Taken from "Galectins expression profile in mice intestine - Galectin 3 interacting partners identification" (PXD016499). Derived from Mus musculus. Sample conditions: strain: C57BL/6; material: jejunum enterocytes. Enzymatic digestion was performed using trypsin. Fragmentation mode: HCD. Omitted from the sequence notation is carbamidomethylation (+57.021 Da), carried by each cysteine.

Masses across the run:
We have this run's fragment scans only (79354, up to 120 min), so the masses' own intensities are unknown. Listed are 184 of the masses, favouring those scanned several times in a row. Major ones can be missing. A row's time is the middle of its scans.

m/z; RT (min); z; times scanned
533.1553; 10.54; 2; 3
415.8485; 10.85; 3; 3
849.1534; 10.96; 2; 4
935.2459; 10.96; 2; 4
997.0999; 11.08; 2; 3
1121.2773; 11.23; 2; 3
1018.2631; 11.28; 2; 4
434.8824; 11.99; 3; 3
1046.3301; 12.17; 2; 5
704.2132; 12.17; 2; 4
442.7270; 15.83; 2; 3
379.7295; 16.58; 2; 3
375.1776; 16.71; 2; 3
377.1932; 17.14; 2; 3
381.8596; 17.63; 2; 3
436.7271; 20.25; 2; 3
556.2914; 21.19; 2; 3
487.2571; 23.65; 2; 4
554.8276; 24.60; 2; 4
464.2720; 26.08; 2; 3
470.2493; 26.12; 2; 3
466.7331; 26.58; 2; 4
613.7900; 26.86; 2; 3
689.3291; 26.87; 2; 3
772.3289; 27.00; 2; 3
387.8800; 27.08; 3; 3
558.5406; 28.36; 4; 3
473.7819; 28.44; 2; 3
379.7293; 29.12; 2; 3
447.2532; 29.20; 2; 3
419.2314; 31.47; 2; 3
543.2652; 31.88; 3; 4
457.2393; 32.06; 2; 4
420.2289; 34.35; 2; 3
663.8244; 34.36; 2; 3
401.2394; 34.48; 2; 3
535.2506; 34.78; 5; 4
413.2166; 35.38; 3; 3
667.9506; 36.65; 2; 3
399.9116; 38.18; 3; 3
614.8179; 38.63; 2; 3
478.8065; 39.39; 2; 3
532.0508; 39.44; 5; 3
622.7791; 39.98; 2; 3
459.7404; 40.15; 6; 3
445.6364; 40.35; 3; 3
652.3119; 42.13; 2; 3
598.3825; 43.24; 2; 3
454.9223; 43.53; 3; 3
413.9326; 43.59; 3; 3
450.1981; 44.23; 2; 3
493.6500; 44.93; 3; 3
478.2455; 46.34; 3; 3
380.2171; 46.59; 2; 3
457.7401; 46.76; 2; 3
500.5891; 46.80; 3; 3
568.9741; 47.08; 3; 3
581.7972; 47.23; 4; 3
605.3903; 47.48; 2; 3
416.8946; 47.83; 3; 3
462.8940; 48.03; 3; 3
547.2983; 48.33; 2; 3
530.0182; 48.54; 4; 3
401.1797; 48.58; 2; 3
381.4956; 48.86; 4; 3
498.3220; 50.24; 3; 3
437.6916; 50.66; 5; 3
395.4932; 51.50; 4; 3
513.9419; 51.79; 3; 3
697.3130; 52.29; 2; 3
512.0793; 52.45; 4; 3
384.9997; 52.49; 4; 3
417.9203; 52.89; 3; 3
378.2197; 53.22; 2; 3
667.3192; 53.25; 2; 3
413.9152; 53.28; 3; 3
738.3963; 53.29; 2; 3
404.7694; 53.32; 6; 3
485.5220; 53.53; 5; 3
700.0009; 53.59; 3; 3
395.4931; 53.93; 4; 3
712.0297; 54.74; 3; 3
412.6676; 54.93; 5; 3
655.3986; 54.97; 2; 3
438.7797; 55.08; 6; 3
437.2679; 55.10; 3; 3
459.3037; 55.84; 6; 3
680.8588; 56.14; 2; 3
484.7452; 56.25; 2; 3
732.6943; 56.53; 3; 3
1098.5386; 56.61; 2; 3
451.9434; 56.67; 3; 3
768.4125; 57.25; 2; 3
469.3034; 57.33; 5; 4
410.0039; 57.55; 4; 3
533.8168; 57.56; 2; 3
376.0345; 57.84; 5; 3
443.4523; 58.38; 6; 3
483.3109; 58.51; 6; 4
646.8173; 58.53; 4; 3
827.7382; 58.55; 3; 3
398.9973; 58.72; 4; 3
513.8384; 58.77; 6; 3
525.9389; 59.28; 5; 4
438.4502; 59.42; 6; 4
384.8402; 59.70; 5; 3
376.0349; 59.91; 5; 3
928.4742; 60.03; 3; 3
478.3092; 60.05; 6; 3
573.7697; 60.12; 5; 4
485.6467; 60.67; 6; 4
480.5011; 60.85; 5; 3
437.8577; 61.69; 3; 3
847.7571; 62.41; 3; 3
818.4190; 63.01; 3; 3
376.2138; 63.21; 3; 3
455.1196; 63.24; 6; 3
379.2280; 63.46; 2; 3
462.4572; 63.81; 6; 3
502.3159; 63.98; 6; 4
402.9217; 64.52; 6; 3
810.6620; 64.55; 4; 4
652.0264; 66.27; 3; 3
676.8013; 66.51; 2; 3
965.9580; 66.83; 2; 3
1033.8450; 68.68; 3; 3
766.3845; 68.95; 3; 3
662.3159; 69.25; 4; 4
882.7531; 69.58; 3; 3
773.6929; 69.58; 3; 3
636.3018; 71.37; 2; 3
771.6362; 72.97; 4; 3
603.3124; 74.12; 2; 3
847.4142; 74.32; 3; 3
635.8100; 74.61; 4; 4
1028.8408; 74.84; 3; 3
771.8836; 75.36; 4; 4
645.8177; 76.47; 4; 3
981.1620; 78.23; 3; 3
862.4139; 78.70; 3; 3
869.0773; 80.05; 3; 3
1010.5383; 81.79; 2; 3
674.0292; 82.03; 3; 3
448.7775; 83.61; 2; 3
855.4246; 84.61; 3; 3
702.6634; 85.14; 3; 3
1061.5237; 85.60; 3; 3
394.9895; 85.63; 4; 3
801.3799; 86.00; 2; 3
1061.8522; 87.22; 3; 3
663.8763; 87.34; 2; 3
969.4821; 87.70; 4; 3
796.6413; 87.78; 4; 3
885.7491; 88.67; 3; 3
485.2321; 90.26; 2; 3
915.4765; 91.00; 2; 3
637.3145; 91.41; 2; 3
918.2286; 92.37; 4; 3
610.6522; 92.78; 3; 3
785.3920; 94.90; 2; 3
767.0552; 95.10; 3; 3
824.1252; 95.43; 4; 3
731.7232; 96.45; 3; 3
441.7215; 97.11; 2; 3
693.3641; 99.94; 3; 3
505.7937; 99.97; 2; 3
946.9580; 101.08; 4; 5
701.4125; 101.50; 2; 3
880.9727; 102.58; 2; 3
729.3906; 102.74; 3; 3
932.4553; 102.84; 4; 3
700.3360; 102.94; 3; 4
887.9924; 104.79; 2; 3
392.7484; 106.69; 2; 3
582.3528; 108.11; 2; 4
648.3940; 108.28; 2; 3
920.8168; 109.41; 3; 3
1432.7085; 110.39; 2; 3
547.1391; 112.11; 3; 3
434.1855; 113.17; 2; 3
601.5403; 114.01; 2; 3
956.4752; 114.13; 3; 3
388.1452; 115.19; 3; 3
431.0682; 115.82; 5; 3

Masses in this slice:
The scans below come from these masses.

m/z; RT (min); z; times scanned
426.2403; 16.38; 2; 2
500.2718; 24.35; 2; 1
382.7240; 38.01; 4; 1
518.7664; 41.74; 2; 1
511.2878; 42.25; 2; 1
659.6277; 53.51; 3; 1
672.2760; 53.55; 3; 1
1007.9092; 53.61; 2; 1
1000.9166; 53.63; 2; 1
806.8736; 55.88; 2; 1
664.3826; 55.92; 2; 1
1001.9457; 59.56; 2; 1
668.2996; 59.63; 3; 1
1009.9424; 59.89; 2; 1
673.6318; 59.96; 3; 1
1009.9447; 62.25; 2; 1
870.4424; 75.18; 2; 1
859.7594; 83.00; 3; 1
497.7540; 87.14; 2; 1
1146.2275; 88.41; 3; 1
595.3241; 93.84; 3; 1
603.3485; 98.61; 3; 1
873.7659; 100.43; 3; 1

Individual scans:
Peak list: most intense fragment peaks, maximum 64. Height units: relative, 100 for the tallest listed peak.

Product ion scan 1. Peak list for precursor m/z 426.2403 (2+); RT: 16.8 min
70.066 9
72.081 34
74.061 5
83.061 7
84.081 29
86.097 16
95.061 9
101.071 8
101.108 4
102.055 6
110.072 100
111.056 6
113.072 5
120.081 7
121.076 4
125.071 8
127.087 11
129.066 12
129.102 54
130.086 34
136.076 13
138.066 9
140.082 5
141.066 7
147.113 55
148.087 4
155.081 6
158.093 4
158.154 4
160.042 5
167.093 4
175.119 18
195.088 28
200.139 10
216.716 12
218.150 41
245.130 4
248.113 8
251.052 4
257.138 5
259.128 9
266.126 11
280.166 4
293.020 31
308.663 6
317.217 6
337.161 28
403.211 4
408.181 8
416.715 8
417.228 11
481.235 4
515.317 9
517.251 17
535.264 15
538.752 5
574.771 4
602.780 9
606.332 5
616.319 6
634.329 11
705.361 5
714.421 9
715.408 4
Possible peptides:
#1 HGAAPTVAK | very strong
Fragment matches: 147.113 is y1, 218.150 is y2, 317.217 is y3, 515.317 is y5, 714.421 is y8, 195.088 is b2, 266.126 is b3, 337.161 is b4, 535.264 is b6, 634.329 is b7, 705.361 is b8, 129.102 is y1-H2O, 130.086 is y1-NH3, 200.139 is y2-H2O, 248.113 is b3-H2O, 517.251 is b6-H2O, 259.128 is b6-H2O^2+, 616.319 is b7-H2O, 308.663 is b7-H2O^2+, 167.093 is a2, 606.332 is a7, 101.071 is int GA-CO, 129.066 is int GA, 70.066 is imm P, 72.081 is imm V, 74.061 is imm T, 84.081 is imm K-NH3, 101.108 is imm K, 110.072 is imm H

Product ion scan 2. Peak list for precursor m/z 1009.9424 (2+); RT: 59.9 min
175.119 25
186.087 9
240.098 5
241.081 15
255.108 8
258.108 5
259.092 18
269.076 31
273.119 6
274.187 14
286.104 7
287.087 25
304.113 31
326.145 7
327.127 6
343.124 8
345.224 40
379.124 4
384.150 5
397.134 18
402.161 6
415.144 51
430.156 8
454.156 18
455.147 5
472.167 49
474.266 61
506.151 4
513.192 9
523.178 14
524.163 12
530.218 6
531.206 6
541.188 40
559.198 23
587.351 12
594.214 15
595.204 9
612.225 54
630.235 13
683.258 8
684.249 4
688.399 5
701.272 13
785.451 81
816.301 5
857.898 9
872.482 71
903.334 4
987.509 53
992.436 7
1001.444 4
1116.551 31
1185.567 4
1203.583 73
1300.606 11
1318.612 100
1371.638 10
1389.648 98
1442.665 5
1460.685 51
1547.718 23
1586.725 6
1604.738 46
Possible peptides:
#1 (+42.01)-DEQGSAADSEDSPTIEAVR | strong
Fragment matches: 175.119 is y1, 274.187 is y2, 345.224 is y3, 474.266 is y4, 587.351 is y5, 688.399 is y6, 785.451 is y7, 872.482 is y8, 987.509 is y9, 1116.551 is y10, 1203.583 is y11, 1318.612 is y12, 1389.648 is y13, 1460.685 is y14, 1547.718 is y15, 1604.738 is y16, 287.087 is b2, 415.144 is b3, 472.167 is b4, 559.198 is b5, 630.235 is b6, 701.272 is b7, 816.301 is b8, 903.334 is b9, 1185.567 is y11-H2O, 1300.606 is y12-H2O, 1371.638 is y13-H2O, 1442.665 is y14-H2O, 1586.725 is y16-H2O, 857.898 is y17-H2O^2+, 269.076 is b2-H2O, 397.134 is b3-H2O, 454.156 is b4-H2O, 541.188 is b5-H2O, 612.225 is b6-H2O, 683.258 is b7-H2O, 684.249 is b7-NH3, 259.092 is a2, 531.206 is a5, 186.087 is int QG, 240.098 is int EQ-H2O, 255.108 is int QGS-H2O, 258.108 is int EQ, 273.119 is int QGS, 402.161 is int EQGS

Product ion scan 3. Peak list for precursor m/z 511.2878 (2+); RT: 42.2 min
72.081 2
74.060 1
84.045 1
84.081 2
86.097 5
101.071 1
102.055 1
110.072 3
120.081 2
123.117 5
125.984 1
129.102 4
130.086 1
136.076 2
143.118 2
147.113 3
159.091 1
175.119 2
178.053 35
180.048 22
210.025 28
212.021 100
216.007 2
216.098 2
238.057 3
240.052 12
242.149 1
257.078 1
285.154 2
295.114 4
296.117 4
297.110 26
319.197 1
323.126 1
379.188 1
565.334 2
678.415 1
Possible peptides:
#1 TNQIFVTAK | strong
Fragment matches: 147.113 is y1, 319.197 is y3, 565.334 is y5, 678.415 is y6, 216.098 is b2, 129.102 is y1-H2O, 130.086 is y1-NH3, 74.060 is a1, 72.081 is imm V, 84.045 is imm Q-NH3, 84.081 is imm K-NH3, 86.097 is imm L/I, 101.071 is imm Q, 120.081 is imm F

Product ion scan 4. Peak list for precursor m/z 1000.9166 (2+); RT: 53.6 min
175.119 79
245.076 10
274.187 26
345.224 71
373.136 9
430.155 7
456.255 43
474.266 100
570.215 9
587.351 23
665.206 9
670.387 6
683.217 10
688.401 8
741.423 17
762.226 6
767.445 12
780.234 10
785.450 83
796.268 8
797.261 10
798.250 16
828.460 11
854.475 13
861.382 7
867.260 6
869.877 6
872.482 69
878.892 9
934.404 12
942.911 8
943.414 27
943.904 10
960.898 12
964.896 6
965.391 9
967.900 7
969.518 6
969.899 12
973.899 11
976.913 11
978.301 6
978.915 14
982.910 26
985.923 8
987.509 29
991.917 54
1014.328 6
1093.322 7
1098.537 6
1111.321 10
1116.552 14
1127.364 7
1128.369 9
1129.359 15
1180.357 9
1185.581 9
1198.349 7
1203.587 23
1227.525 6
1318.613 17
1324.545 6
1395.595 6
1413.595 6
Possible peptides: no peptide assigned

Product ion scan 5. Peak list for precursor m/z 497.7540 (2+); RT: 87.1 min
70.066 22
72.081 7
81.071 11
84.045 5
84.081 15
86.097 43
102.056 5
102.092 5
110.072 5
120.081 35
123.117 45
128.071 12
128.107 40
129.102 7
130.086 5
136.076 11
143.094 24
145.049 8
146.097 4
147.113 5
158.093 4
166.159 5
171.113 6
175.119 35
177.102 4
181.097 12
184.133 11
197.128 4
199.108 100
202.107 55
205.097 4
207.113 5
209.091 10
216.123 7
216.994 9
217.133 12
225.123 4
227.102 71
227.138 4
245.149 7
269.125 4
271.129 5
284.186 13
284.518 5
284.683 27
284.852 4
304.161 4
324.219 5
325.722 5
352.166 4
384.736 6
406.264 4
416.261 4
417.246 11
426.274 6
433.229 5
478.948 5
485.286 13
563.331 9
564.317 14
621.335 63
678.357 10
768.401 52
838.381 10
Possible peptides:
#1 (+26.02)-EAFGFIER | moderate
Fragment matches: 175.119 is y1, 304.161 is y2, 417.246 is y3, 564.317 is y4, 621.335 is y5, 768.401 is y6, 227.102 is b2, 158.093 is y1-NH3, 209.091 is b2-H2O, 128.071 is a1, 199.108 is a2, 177.102 is int FG-CO, 205.097 is int FG, 352.166 is int FGF, 84.045 is imm E-H2O, 86.097 is imm L/I, 102.056 is imm E, 120.081 is imm F

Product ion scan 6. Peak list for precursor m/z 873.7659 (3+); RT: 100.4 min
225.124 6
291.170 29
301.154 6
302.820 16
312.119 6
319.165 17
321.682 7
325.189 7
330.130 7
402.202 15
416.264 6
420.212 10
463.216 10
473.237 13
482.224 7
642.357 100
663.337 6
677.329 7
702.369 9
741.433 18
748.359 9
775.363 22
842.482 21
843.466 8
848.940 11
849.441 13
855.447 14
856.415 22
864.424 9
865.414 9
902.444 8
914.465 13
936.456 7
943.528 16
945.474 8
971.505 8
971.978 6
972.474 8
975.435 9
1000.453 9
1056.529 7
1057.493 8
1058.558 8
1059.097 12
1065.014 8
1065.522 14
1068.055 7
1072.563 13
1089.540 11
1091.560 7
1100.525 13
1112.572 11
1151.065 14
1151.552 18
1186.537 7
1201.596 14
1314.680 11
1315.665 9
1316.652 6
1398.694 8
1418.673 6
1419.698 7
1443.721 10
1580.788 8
Possible peptides:
#1 (+42.01)-LYTAWAYQHELEETTVPEIQR | moderate
Fragment matches: 416.264 is y3, 642.357 is y5, 321.682 is y5^2+, 741.433 is y6, 842.482 is y7, 943.528 is y8, 1072.563 is y9, 1201.596 is y10, 1314.680 is y11, 1443.721 is y12, 1580.788 is y13, 936.456 is y15^2+, 971.978 is y16^2+, 1065.014 is y17^2+, 1100.525 is y18^2+, 1151.065 is y19^2+, 319.165 is b2, 420.212 is b3, 677.329 is b5, 748.359 is b6, 1418.673 is b11, 301.154 is b2-H2O, 402.202 is b3-H2O, 473.237 is b4-H2O, 291.170 is a2, 972.474 is y16^2+ iso1, 1065.522 is y17^2+ iso1

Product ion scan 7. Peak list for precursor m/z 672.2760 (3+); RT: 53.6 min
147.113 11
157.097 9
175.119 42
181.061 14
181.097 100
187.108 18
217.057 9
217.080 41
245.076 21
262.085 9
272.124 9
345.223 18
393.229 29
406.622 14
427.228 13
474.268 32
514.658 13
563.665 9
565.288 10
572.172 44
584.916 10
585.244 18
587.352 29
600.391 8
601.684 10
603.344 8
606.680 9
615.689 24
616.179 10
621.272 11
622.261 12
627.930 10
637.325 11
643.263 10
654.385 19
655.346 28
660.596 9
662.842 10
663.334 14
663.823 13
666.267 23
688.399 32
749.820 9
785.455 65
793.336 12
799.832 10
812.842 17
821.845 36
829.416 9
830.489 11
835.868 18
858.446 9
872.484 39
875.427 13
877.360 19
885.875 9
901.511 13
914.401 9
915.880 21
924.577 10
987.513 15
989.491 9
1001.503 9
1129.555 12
Compared with scan 2, the neutral mass is about 4.06 Da lighter. Shared peaks include that scan's y1, y3, y4, y5, y6, y7, y8 and y9.
Possible peptides:
#1 DEQGSAADSEDSPTIEAVR with a calcium ion in place of two protons (+37.947 Da) (unlocalised) | strong
Fragment matches: 175.119 is y1, 345.223 is y3, 474.268 is y4, 587.352 is y5, 688.399 is y6, 785.455 is y7, 393.229 is y7^2+, 872.484 is y8, 987.513 is y9, 749.820 is y14^2+, 793.336 is y15^2+, 821.845 is y16^2+, 885.875 is y17^2+, 245.076 is b2, 812.842 is y16-H2O^2+, 877.360 is y17-NH3^2+, 217.080 is a2, 666.267 is precursor-H2O^3+

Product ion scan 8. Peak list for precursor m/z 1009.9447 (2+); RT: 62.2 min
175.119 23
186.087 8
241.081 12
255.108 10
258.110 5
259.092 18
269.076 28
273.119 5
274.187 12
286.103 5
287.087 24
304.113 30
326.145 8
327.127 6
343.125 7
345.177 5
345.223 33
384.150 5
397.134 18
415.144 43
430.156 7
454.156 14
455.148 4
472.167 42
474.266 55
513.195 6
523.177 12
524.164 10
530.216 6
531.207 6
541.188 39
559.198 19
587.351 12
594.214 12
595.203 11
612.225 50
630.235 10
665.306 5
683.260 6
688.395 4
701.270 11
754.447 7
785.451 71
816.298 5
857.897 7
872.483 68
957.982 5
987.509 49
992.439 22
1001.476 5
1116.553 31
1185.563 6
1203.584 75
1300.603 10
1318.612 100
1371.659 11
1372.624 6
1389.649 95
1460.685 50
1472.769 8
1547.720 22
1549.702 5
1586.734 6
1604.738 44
Same precursor as scan 2, but 2 min later. Shared peaks include that scan's y9, y10, y11, y12, y13, y14, y15 and y16.
Possible peptides:
#1 (+42.01)-DEQGSAADSEDSPTIEAVR | moderate
Fragment matches: 175.119 is y1, 274.187 is y2, 345.223 is y3, 474.266 is y4, 587.351 is y5, 688.395 is y6, 785.451 is y7, 872.483 is y8, 987.509 is y9, 1116.553 is y10, 1203.584 is y11, 1318.612 is y12, 1389.649 is y13, 1460.685 is y14, 1547.720 is y15, 1604.738 is y16, 287.087 is b2, 415.144 is b3, 472.167 is b4, 559.198 is b5, 630.235 is b6, 701.270 is b7, 816.298 is b8, 1185.563 is y11-H2O, 1300.603 is y12-H2O, 1372.624 is y13-NH3, 1586.734 is y16-H2O, 857.897 is y17-H2O^2+, 269.076 is b2-H2O, 397.134 is b3-H2O, 454.156 is b4-H2O, 541.188 is b5-H2O, 612.225 is b6-H2O, 683.260 is b7-H2O, 259.092 is a2, 531.207 is a5, 186.087 is int QG, 255.108 is int QGS-H2O, 258.110 is int EQ, 273.119 is int QGS

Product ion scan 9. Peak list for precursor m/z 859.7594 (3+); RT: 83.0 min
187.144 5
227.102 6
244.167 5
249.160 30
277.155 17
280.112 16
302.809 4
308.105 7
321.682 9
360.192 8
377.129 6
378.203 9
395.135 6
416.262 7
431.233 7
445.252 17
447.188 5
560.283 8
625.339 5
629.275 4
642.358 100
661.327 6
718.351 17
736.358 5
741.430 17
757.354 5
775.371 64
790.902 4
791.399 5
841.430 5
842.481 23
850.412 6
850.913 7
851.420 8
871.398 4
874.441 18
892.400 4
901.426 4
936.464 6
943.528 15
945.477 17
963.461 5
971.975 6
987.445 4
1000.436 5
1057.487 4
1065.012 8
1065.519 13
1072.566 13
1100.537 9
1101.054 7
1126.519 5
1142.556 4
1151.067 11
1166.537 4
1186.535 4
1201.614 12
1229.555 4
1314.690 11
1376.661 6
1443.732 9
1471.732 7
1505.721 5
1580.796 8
Possible peptides:
#1 LYTAWAYQHELEETTVPEIQR | very strong
Fragment matches: 416.262 is y3, 642.358 is y5, 321.682 is y5^2+, 741.430 is y6, 842.481 is y7, 943.528 is y8, 1072.566 is y9, 1201.614 is y10, 1314.690 is y11, 1443.732 is y12, 1580.796 is y13, 790.902 is y13^2+, 936.464 is y15^2+, 971.975 is y16^2+, 1065.012 is y17^2+, 1100.537 is y18^2+, 1151.067 is y19^2+, 277.155 is b2, 378.203 is b3, 1376.661 is b11, 1505.721 is b12, 625.339 is y5-NH3, 963.461 is y16-NH3^2+, 1142.556 is y19-NH3^2+, 360.192 is b3-H2O, 431.233 is b4-H2O, 851.420 is b7-H2O, 249.160 is a2, 227.102 is int PE, 791.399 is y13^2+ iso1, 1065.519 is y17^2+ iso1

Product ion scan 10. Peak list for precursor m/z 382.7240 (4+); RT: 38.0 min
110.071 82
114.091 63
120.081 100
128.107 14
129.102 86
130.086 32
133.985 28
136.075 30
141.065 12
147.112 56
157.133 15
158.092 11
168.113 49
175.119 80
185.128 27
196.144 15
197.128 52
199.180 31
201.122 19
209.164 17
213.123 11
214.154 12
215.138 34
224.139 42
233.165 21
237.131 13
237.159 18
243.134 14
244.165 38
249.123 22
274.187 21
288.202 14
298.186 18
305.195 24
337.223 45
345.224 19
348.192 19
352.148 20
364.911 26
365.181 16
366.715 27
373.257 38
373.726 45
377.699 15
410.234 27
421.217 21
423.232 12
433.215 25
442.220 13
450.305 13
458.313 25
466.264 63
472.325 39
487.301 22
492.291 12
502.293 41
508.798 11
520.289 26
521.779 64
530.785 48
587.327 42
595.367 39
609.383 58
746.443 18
Possible peptides:
#1 QLILEGQHHVVVR | very strong
Fragment matches: 175.119 is y1, 274.187 is y2, 373.257 is y3, 472.325 is y4, 609.383 is y5, 305.195 is y5^2+, 746.443 is y6, 373.726 is y6^2+, 466.264 is y8^2+, 530.785 is y9^2+, 587.327 is y10^2+, 158.092 is y1-NH3, 521.779 is y9-H2O^2+, 224.139 is b2-H2O, 337.223 is b3-H2O, 450.305 is b4-H2O, 214.154 is a2, 110.071 is imm H

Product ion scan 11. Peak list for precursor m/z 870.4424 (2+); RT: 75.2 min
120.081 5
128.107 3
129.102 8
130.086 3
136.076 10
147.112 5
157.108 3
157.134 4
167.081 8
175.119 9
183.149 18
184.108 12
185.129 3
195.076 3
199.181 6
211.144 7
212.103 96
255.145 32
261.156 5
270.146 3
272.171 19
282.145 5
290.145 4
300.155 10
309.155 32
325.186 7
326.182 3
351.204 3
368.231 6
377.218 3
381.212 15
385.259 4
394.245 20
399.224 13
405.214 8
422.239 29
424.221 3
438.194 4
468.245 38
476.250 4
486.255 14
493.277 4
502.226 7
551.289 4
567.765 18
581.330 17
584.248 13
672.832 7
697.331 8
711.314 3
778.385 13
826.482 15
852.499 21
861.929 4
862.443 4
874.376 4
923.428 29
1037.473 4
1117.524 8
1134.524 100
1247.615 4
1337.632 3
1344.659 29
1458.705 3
Possible peptides:
#1 ALPNPIPNPEICYNK | very strong
Fragment matches: 147.112 is y1, 261.156 is y2, 424.221 is y3, 584.248 is y4, 697.331 is y5, 923.428 is y7, 1037.473 is y8, 1134.524 is y9, 567.765 is y9^2+, 1247.615 is y10, 1344.659 is y11, 672.832 is y11^2+, 1458.705 is y12, 778.385 is y13^2+, 185.129 is b2, 493.277 is b5, 129.102 is y1-H2O, 130.086 is y1-NH3, 476.250 is b5-NH3, 157.134 is a2, 861.929 is precursor-NH3^2+, 309.155 is int PNP, 325.186 is int LPN, 422.239 is int LPNP, 711.314 is int PNPEIC, 136.076 is imm Y

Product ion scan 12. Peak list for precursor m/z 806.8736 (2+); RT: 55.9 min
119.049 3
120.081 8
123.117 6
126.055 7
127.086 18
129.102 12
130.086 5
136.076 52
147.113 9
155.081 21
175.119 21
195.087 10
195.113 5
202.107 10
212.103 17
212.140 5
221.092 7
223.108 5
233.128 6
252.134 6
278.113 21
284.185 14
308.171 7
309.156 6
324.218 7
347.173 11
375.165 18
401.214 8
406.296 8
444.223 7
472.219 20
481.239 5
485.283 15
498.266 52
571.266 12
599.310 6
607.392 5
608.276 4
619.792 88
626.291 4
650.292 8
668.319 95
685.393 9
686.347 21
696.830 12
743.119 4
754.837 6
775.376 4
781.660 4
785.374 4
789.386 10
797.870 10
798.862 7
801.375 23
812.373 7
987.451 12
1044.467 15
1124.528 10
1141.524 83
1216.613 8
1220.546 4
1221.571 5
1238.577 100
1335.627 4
Possible peptides:
#1 YGGPPPGWDSTPPER | very strong
Fragment matches: 175.119 is y1, 401.214 is y3, 498.266 is y4, 599.310 is y5, 686.347 is y6, 801.375 is y7, 987.451 is y8, 1044.467 is y9, 1141.524 is y10, 571.266 is y10^2+, 1238.577 is y11, 619.792 is y11^2+, 1335.627 is y12, 668.319 is y12^2+, 696.830 is y13^2+, 221.092 is b2, 278.113 is b3, 375.165 is b4, 472.219 is b5, 626.291 is b7, 812.373 is b8, 481.239 is y4-NH3, 608.276 is b7-H2O, 347.173 is a4, 444.223 is a5, 797.870 is precursor-H2O^2+, 127.086 is int GP-CO, 155.081 is int GP, 195.113 is int PP, 212.103 is int GGP, 252.134 is int GPP, 309.156 is int GGPP, 650.292 is int PPPGWD, 136.076 is imm Y

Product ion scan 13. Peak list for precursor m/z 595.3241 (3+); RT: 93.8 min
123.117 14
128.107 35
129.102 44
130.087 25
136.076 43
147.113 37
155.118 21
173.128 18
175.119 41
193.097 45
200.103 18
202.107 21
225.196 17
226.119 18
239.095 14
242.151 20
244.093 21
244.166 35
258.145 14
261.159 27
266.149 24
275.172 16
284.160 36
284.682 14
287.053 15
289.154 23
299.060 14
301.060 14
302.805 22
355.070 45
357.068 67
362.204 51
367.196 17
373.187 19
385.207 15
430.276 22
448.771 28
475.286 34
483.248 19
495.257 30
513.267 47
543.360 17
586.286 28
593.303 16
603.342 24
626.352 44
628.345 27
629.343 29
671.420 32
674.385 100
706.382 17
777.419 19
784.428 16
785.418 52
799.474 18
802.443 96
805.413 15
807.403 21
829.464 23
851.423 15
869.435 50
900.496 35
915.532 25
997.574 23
Possible peptides:
#1 (+42.01)-LQTQLNELQAQLSQK | strong
Fragment matches: 147.113 is y1, 275.172 is y2, 362.204 is y3, 475.286 is y4, 603.342 is y5, 674.385 is y6, 802.443 is y7, 915.532 is y8, 284.160 is b2, 385.207 is b3, 513.267 is b4, 626.352 is b5, 869.435 is b7, 129.102 is y1-H2O, 130.087 is y1-NH3, 258.145 is y2-NH3, 784.428 is y7-H2O, 785.418 is y7-NH3, 266.149 is b2-H2O, 367.196 is b3-H2O, 495.257 is b4-H2O, 851.423 is b7-H2O, 128.107 is a1, 200.103 is int QA, 242.151 is int QL, 244.093 is int NE

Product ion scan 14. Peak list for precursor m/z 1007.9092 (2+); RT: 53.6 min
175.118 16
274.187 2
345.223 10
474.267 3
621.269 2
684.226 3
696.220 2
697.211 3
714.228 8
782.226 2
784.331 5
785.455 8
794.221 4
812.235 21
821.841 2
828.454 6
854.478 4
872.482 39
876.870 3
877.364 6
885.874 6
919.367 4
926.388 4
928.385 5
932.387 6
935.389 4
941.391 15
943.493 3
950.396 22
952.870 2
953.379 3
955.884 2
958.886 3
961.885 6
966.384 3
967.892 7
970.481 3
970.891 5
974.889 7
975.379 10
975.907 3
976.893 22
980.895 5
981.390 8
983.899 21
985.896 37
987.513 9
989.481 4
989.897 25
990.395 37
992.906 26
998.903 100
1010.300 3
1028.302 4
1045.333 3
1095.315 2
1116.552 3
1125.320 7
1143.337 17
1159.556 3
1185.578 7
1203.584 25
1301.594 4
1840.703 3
Possible peptides: none found

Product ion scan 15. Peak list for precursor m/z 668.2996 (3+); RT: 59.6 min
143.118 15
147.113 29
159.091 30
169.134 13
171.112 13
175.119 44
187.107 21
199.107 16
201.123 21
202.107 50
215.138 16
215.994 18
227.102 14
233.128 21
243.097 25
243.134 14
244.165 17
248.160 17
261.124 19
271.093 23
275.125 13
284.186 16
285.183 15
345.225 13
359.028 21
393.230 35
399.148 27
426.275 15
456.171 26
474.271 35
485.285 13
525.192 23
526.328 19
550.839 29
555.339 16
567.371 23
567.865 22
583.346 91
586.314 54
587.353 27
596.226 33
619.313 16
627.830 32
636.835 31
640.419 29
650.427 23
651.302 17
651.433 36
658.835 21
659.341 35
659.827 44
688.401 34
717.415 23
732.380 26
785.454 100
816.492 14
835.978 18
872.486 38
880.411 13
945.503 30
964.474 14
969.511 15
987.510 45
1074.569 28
Compared with scan 7, this peptide measures about 11.93 Da lighter. Shared peaks include that scan's y3, y4, y5, y6, y7, y7^2+, y8 and y9.
Possible peptides:
#1 (+26.02)-DEQGSAADSEDSPTIEAVR | strong
Fragment matches: 175.119 is y1, 345.225 is y3, 474.271 is y4, 587.353 is y5, 688.401 is y6, 785.454 is y7, 393.230 is y7^2+, 872.486 is y8, 987.510 is y9, 271.093 is b2, 399.148 is b3, 456.171 is b4, 651.302 is y12-NH3^2+, 525.192 is b5-H2O, 596.226 is b6-H2O, 243.097 is a2

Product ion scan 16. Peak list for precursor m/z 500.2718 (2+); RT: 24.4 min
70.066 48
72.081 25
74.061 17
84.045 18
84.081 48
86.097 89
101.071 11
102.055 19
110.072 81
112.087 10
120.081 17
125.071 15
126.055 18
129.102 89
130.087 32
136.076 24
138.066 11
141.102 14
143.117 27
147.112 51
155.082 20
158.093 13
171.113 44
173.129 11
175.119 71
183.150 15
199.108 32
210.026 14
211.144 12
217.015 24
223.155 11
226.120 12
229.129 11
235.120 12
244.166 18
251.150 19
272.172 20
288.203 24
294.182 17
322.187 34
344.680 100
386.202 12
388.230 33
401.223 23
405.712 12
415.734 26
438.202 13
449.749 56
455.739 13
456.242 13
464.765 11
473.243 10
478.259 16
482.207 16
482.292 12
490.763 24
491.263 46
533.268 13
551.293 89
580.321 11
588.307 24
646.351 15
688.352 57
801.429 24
Possible peptides:
#1 TPLHYAAAR | very strong
Fragment matches: 175.119 is y1, 388.230 is y4, 551.293 is y5, 688.352 is y6, 344.680 is y6^2+, 801.429 is y7, 401.223 is y7^2+, 449.749 is y8^2+, 199.108 is b2, 158.093 is y1-NH3, 229.129 is y2-NH3, 294.182 is b3-H2O, 74.061 is a1, 171.113 is a2, 491.263 is precursor-H2O^2+, 183.150 is int PL-CO, 211.144 is int PL, 223.155 is int LH-CO, 251.150 is int LH, 70.066 is imm P, 86.097 is imm L/I, 110.072 is imm H, 112.087 is imm R-NH3, 136.076 is imm Y

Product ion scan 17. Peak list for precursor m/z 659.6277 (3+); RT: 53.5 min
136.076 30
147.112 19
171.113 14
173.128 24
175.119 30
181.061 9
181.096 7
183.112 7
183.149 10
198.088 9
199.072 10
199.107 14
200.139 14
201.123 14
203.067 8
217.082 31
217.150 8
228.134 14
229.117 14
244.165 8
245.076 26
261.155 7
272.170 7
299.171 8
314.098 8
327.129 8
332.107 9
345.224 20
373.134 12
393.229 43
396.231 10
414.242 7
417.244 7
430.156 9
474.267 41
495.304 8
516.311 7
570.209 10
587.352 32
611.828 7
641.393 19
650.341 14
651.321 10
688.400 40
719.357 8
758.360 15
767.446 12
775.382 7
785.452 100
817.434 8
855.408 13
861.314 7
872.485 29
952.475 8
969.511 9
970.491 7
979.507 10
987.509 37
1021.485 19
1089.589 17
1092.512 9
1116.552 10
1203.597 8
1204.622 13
Relative to scan 15, this peptide measures about 26.02 Da lighter. Shared peaks include that scan's y3, y4, y5, y6, y7, y7^2+, y8 and y9. Shifted by that mass: that scan's b2 to 245.076, b3 to 373.134, b4 to 430.156.
Possible peptides:
#1 DEQGSAADSEDSPTIEAVR | very strong
Fragment matches: 175.119 is y1, 345.224 is y3, 474.267 is y4, 587.352 is y5, 688.400 is y6, 785.452 is y7, 393.229 is y7^2+, 872.485 is y8, 987.509 is y9, 1116.552 is y10, 245.076 is b2, 373.134 is b3, 430.156 is b4, 861.314 is b9, 767.446 is y7-H2O, 970.491 is y9-NH3, 570.209 is b6-H2O, 217.082 is a2, 171.113 is int AV, 181.096 is int PT-H2O, 199.107 is int PT, 203.067 is int DS, 314.098 is int DSE-H2O, 332.107 is int DSE

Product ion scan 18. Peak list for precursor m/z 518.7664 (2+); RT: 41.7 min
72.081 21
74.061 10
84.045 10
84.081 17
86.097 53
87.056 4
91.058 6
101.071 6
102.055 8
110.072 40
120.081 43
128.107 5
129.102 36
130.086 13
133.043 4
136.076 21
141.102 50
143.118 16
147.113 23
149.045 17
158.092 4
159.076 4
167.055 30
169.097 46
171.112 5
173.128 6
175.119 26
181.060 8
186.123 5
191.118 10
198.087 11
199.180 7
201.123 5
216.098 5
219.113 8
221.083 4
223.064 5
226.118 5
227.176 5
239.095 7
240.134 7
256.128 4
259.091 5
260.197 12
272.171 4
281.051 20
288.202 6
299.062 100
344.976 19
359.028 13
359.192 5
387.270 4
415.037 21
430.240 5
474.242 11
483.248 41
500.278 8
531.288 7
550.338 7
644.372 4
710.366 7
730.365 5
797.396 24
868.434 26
Possible peptides:
#1 APASCYVLR | very strong
Fragment matches: 175.119 is y1, 288.202 is y2, 387.270 is y3, 550.338 is y4, 710.366 is y5, 797.396 is y6, 868.434 is y7, 483.248 is y8^2+, 169.097 is b2, 240.134 is b3, 158.092 is y1-NH3, 474.242 is y8-H2O^2+, 141.102 is a2, 256.128 is int PAS, 72.081 is imm V, 86.097 is imm L/I, 133.043 is imm C(cam), 136.076 is imm Y

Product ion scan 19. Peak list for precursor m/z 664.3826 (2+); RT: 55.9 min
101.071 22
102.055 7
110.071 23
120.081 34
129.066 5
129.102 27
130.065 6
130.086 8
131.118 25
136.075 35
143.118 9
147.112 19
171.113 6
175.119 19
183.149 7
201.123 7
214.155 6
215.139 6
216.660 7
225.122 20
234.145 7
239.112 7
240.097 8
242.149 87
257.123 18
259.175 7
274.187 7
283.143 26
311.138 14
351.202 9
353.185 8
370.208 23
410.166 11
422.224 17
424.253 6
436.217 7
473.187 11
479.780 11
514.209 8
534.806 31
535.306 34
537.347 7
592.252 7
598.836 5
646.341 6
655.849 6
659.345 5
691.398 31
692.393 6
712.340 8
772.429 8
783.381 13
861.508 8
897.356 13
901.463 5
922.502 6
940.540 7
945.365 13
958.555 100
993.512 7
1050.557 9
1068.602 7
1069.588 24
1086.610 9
Possible peptides:
#1 IQQPGIGVISTSK | very strong
Fragment matches: 147.112 is y1, 234.145 is y2, 422.224 is y4, 535.306 is y5, 691.398 is y7, 861.508 is y9, 958.555 is y10, 479.780 is y10^2+, 1086.610 is y11, 242.149 is b2, 370.208 is b3, 129.102 is y1-H2O, 130.086 is y1-NH3, 940.540 is y10-H2O, 1068.602 is y11-H2O, 1069.588 is y11-NH3, 534.806 is y11-H2O^2+, 598.836 is y12-H2O^2+, 225.122 is b2-NH3, 353.185 is b3-NH3, 214.155 is a2, 143.118 is int GI-CO, 171.113 is int GI, 201.123 is int IS, 257.123 is int QQ, 424.253 is int PGIGV, 101.071 is imm Q

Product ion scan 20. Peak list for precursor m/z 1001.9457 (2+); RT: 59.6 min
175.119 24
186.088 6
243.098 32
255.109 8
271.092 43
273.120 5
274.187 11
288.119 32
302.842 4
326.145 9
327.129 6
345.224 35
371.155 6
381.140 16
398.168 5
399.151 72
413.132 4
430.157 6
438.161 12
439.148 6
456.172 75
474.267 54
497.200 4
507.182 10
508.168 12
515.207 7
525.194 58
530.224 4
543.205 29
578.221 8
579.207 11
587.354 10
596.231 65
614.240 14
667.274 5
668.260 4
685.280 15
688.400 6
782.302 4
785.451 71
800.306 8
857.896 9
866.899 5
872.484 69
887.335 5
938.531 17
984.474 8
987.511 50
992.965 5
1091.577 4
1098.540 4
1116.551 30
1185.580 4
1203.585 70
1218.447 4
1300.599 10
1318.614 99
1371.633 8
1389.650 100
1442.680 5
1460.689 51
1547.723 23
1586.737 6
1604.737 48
Same neutral mass as scan 15, in a different charge state and at about the same time. Shared peaks include that scan's y1, y3, y4, y5, y6, y7, y8 and y9.
Possible peptides:
#1 (+26.02)-DEQGSAADSEDSPTIEAVR | strong
Fragment matches: 175.119 is y1, 274.187 is y2, 345.224 is y3, 474.267 is y4, 587.354 is y5, 688.400 is y6, 785.451 is y7, 872.484 is y8, 987.511 is y9, 1116.551 is y10, 1203.585 is y11, 1318.614 is y12, 1389.650 is y13, 1460.689 is y14, 1547.723 is y15, 1604.737 is y16, 866.899 is y17^2+, 271.092 is b2, 399.151 is b3, 456.172 is b4, 543.205 is b5, 614.240 is b6, 685.280 is b7, 800.306 is b8, 887.335 is b9, 1218.447 is b12, 1098.540 is y10-H2O, 1185.580 is y11-H2O, 1300.599 is y12-H2O, 1371.633 is y13-H2O, 1442.680 is y14-H2O, 1586.737 is y16-H2O, 857.896 is y17-H2O^2+, 381.140 is b3-H2O, 438.161 is b4-H2O, 439.148 is b4-NH3, 525.194 is b5-H2O, 596.231 is b6-H2O, 667.274 is b7-H2O, 782.302 is b8-H2O, 243.098 is a2, 371.155 is a3, 515.207 is a5, 186.088 is int QG, 255.109 is int QGS-H2O, 273.120 is int QGS

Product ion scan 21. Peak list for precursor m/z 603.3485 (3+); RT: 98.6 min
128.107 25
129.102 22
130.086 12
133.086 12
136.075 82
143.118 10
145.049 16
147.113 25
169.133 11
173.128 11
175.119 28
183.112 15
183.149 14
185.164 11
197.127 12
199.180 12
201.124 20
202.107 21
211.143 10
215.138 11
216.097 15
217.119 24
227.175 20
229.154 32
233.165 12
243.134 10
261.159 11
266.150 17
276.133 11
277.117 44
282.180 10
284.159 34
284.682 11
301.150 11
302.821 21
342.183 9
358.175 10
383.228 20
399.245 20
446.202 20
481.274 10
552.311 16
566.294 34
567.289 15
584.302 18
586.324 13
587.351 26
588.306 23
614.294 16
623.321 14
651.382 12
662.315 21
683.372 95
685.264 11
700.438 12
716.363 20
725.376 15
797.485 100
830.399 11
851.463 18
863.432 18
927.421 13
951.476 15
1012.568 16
Possible peptides:
#1 (+42.01)-LQVSNVLSQPLAQAAVK | strong
Fragment matches: 147.113 is y1, 587.351 is y6, 700.438 is y7, 797.485 is y8, 399.245 is y8^2+, 1012.568 is y10, 284.159 is b2, 383.228 is b3, 584.302 is b5, 683.372 is b6, 129.102 is y1-H2O, 130.086 is y1-NH3, 229.154 is y2-NH3, 266.150 is b2-H2O, 566.294 is b5-H2O, 128.107 is a1, 282.180 is int PLA, 301.150 is int VSN, 481.274 is int PLAQA, 552.311 is int PLAQAA

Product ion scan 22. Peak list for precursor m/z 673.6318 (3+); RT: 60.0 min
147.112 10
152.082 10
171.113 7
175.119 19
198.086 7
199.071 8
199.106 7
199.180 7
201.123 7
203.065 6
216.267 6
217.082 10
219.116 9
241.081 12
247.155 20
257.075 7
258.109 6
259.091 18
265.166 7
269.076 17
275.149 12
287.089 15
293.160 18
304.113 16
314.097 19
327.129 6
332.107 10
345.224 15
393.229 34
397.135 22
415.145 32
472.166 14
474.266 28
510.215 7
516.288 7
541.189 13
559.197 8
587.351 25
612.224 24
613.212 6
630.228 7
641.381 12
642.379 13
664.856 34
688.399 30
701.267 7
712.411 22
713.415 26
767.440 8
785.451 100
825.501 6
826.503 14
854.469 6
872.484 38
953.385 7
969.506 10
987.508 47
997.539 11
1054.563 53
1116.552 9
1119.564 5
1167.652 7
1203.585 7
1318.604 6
The same neutral mass as scan 2, in a different charge state and at about the same time. Recurring here: that scan's y5, y6, y7, y8, y9, y10, y11 and y12.
Possible peptides:
#1 (+42.01)-DEQGSAADSEDSPTIEAVR | strong
Fragment matches: 175.119 is y1, 345.224 is y3, 474.266 is y4, 587.351 is y5, 688.399 is y6, 785.451 is y7, 393.229 is y7^2+, 872.484 is y8, 987.508 is y9, 1116.552 is y10, 1203.585 is y11, 1318.604 is y12, 287.089 is b2, 415.145 is b3, 472.166 is b4, 559.197 is b5, 701.267 is b7, 767.440 is y7-H2O, 854.469 is y8-H2O, 969.506 is y9-H2O, 269.076 is b2-H2O, 397.135 is b3-H2O, 541.189 is b5-H2O, 612.224 is b6-H2O, 613.212 is b6-NH3, 259.091 is a2, 171.113 is int AV, 199.071 is int SE-H2O, 199.106 is int PT, 203.065 is int DS, 217.082 is int SE, 258.109 is int EQ, 314.097 is int DSE-H2O, 332.107 is int DSE

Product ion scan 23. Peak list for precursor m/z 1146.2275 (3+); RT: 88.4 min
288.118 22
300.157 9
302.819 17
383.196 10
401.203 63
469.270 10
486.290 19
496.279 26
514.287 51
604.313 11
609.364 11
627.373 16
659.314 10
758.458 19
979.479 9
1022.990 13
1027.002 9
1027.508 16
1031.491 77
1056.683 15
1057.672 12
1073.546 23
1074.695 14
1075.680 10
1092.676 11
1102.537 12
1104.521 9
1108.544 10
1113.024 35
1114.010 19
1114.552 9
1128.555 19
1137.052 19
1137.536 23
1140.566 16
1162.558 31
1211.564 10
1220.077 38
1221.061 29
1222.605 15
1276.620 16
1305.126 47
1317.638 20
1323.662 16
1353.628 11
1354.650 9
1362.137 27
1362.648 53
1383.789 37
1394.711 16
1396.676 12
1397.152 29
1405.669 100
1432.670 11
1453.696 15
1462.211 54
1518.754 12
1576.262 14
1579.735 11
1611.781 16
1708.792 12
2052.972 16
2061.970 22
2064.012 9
Possible peptides:
#1 ITADLLSNGIDVYPQKEFDEDAEDRLVNEK | very strong
Fragment matches: 758.458 is y6, 1073.546 is y9, 1317.638 is y11, 659.314 is y11^2+, 1432.670 is y12, 1579.735 is y13, 1708.792 is y14, 2061.970 is y17, 1031.491 is y17^2+, 1113.024 is y18^2+, 1162.558 is y19^2+, 1220.077 is y20^2+, 1276.620 is y21^2+, 1305.126 is y22^2+, 1362.137 is y23^2+, 1405.669 is y24^2+, 1462.211 is y25^2+, 1518.754 is y26^2+, 1576.262 is y27^2+, 1611.781 is y28^2+, 1108.544 is y29^3+, 401.203 is b4, 514.287 is b5, 627.373 is b6, 1022.990 is y17-NH3^2+, 1104.521 is y18-NH3^2+, 1211.564 is y20-NH3^2+, 1353.628 is y23-NH3^2+, 1396.676 is y24-H2O^2+, 1397.152 is y24-NH3^2+, 1453.696 is y25-NH3^2+, 383.196 is b4-H2O, 496.279 is b5-H2O, 609.364 is b6-H2O, 486.290 is a5, 1140.566 is precursor-NH3^3+, 288.118 is int TAD, 300.157 is int ADL, 1362.648 is y23^2+ iso1

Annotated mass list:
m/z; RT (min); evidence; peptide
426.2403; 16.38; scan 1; HGAAPTVAK
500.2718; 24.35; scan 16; TPLHYAAAR
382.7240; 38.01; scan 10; QLILEGQHHVVVR
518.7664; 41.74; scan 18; APASCYVLR
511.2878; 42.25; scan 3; TNQIFVTAK
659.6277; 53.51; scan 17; DEQGSAADSEDSPTIEAVR
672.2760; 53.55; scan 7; DEQGSAADSEDSPTIEAVR with a calcium ion in place of two protons (+37.947 Da) (unlocalised)
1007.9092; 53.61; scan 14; not assigned
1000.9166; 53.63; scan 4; not assigned
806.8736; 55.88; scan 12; YGGPPPGWDSTPPER
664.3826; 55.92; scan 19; IQQPGIGVISTSK
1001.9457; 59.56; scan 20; (+26.02)-DEQGSAADSEDSPTIEAVR
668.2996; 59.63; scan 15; (+26.02)-DEQGSAADSEDSPTIEAVR
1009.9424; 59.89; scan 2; (+42.01)-DEQGSAADSEDSPTIEAVR
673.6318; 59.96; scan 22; (+42.01)-DEQGSAADSEDSPTIEAVR
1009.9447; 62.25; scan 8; (+42.01)-DEQGSAADSEDSPTIEAVR (uncertain)
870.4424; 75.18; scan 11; ALPNPIPNPEICYNK
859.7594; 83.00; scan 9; LYTAWAYQHELEETTVPEIQR
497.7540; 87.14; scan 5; (+26.02)-EAFGFIER (uncertain)
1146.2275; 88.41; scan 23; ITADLLSNGIDVYPQKEFDEDAEDRLVNEK
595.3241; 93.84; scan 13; (+42.01)-LQTQLNELQAQLSQK
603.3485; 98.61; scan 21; (+42.01)-LQVSNVLSQPLAQAAVK
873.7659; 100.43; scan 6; (+42.01)-LYTAWAYQHELEETTVPEIQR (uncertain)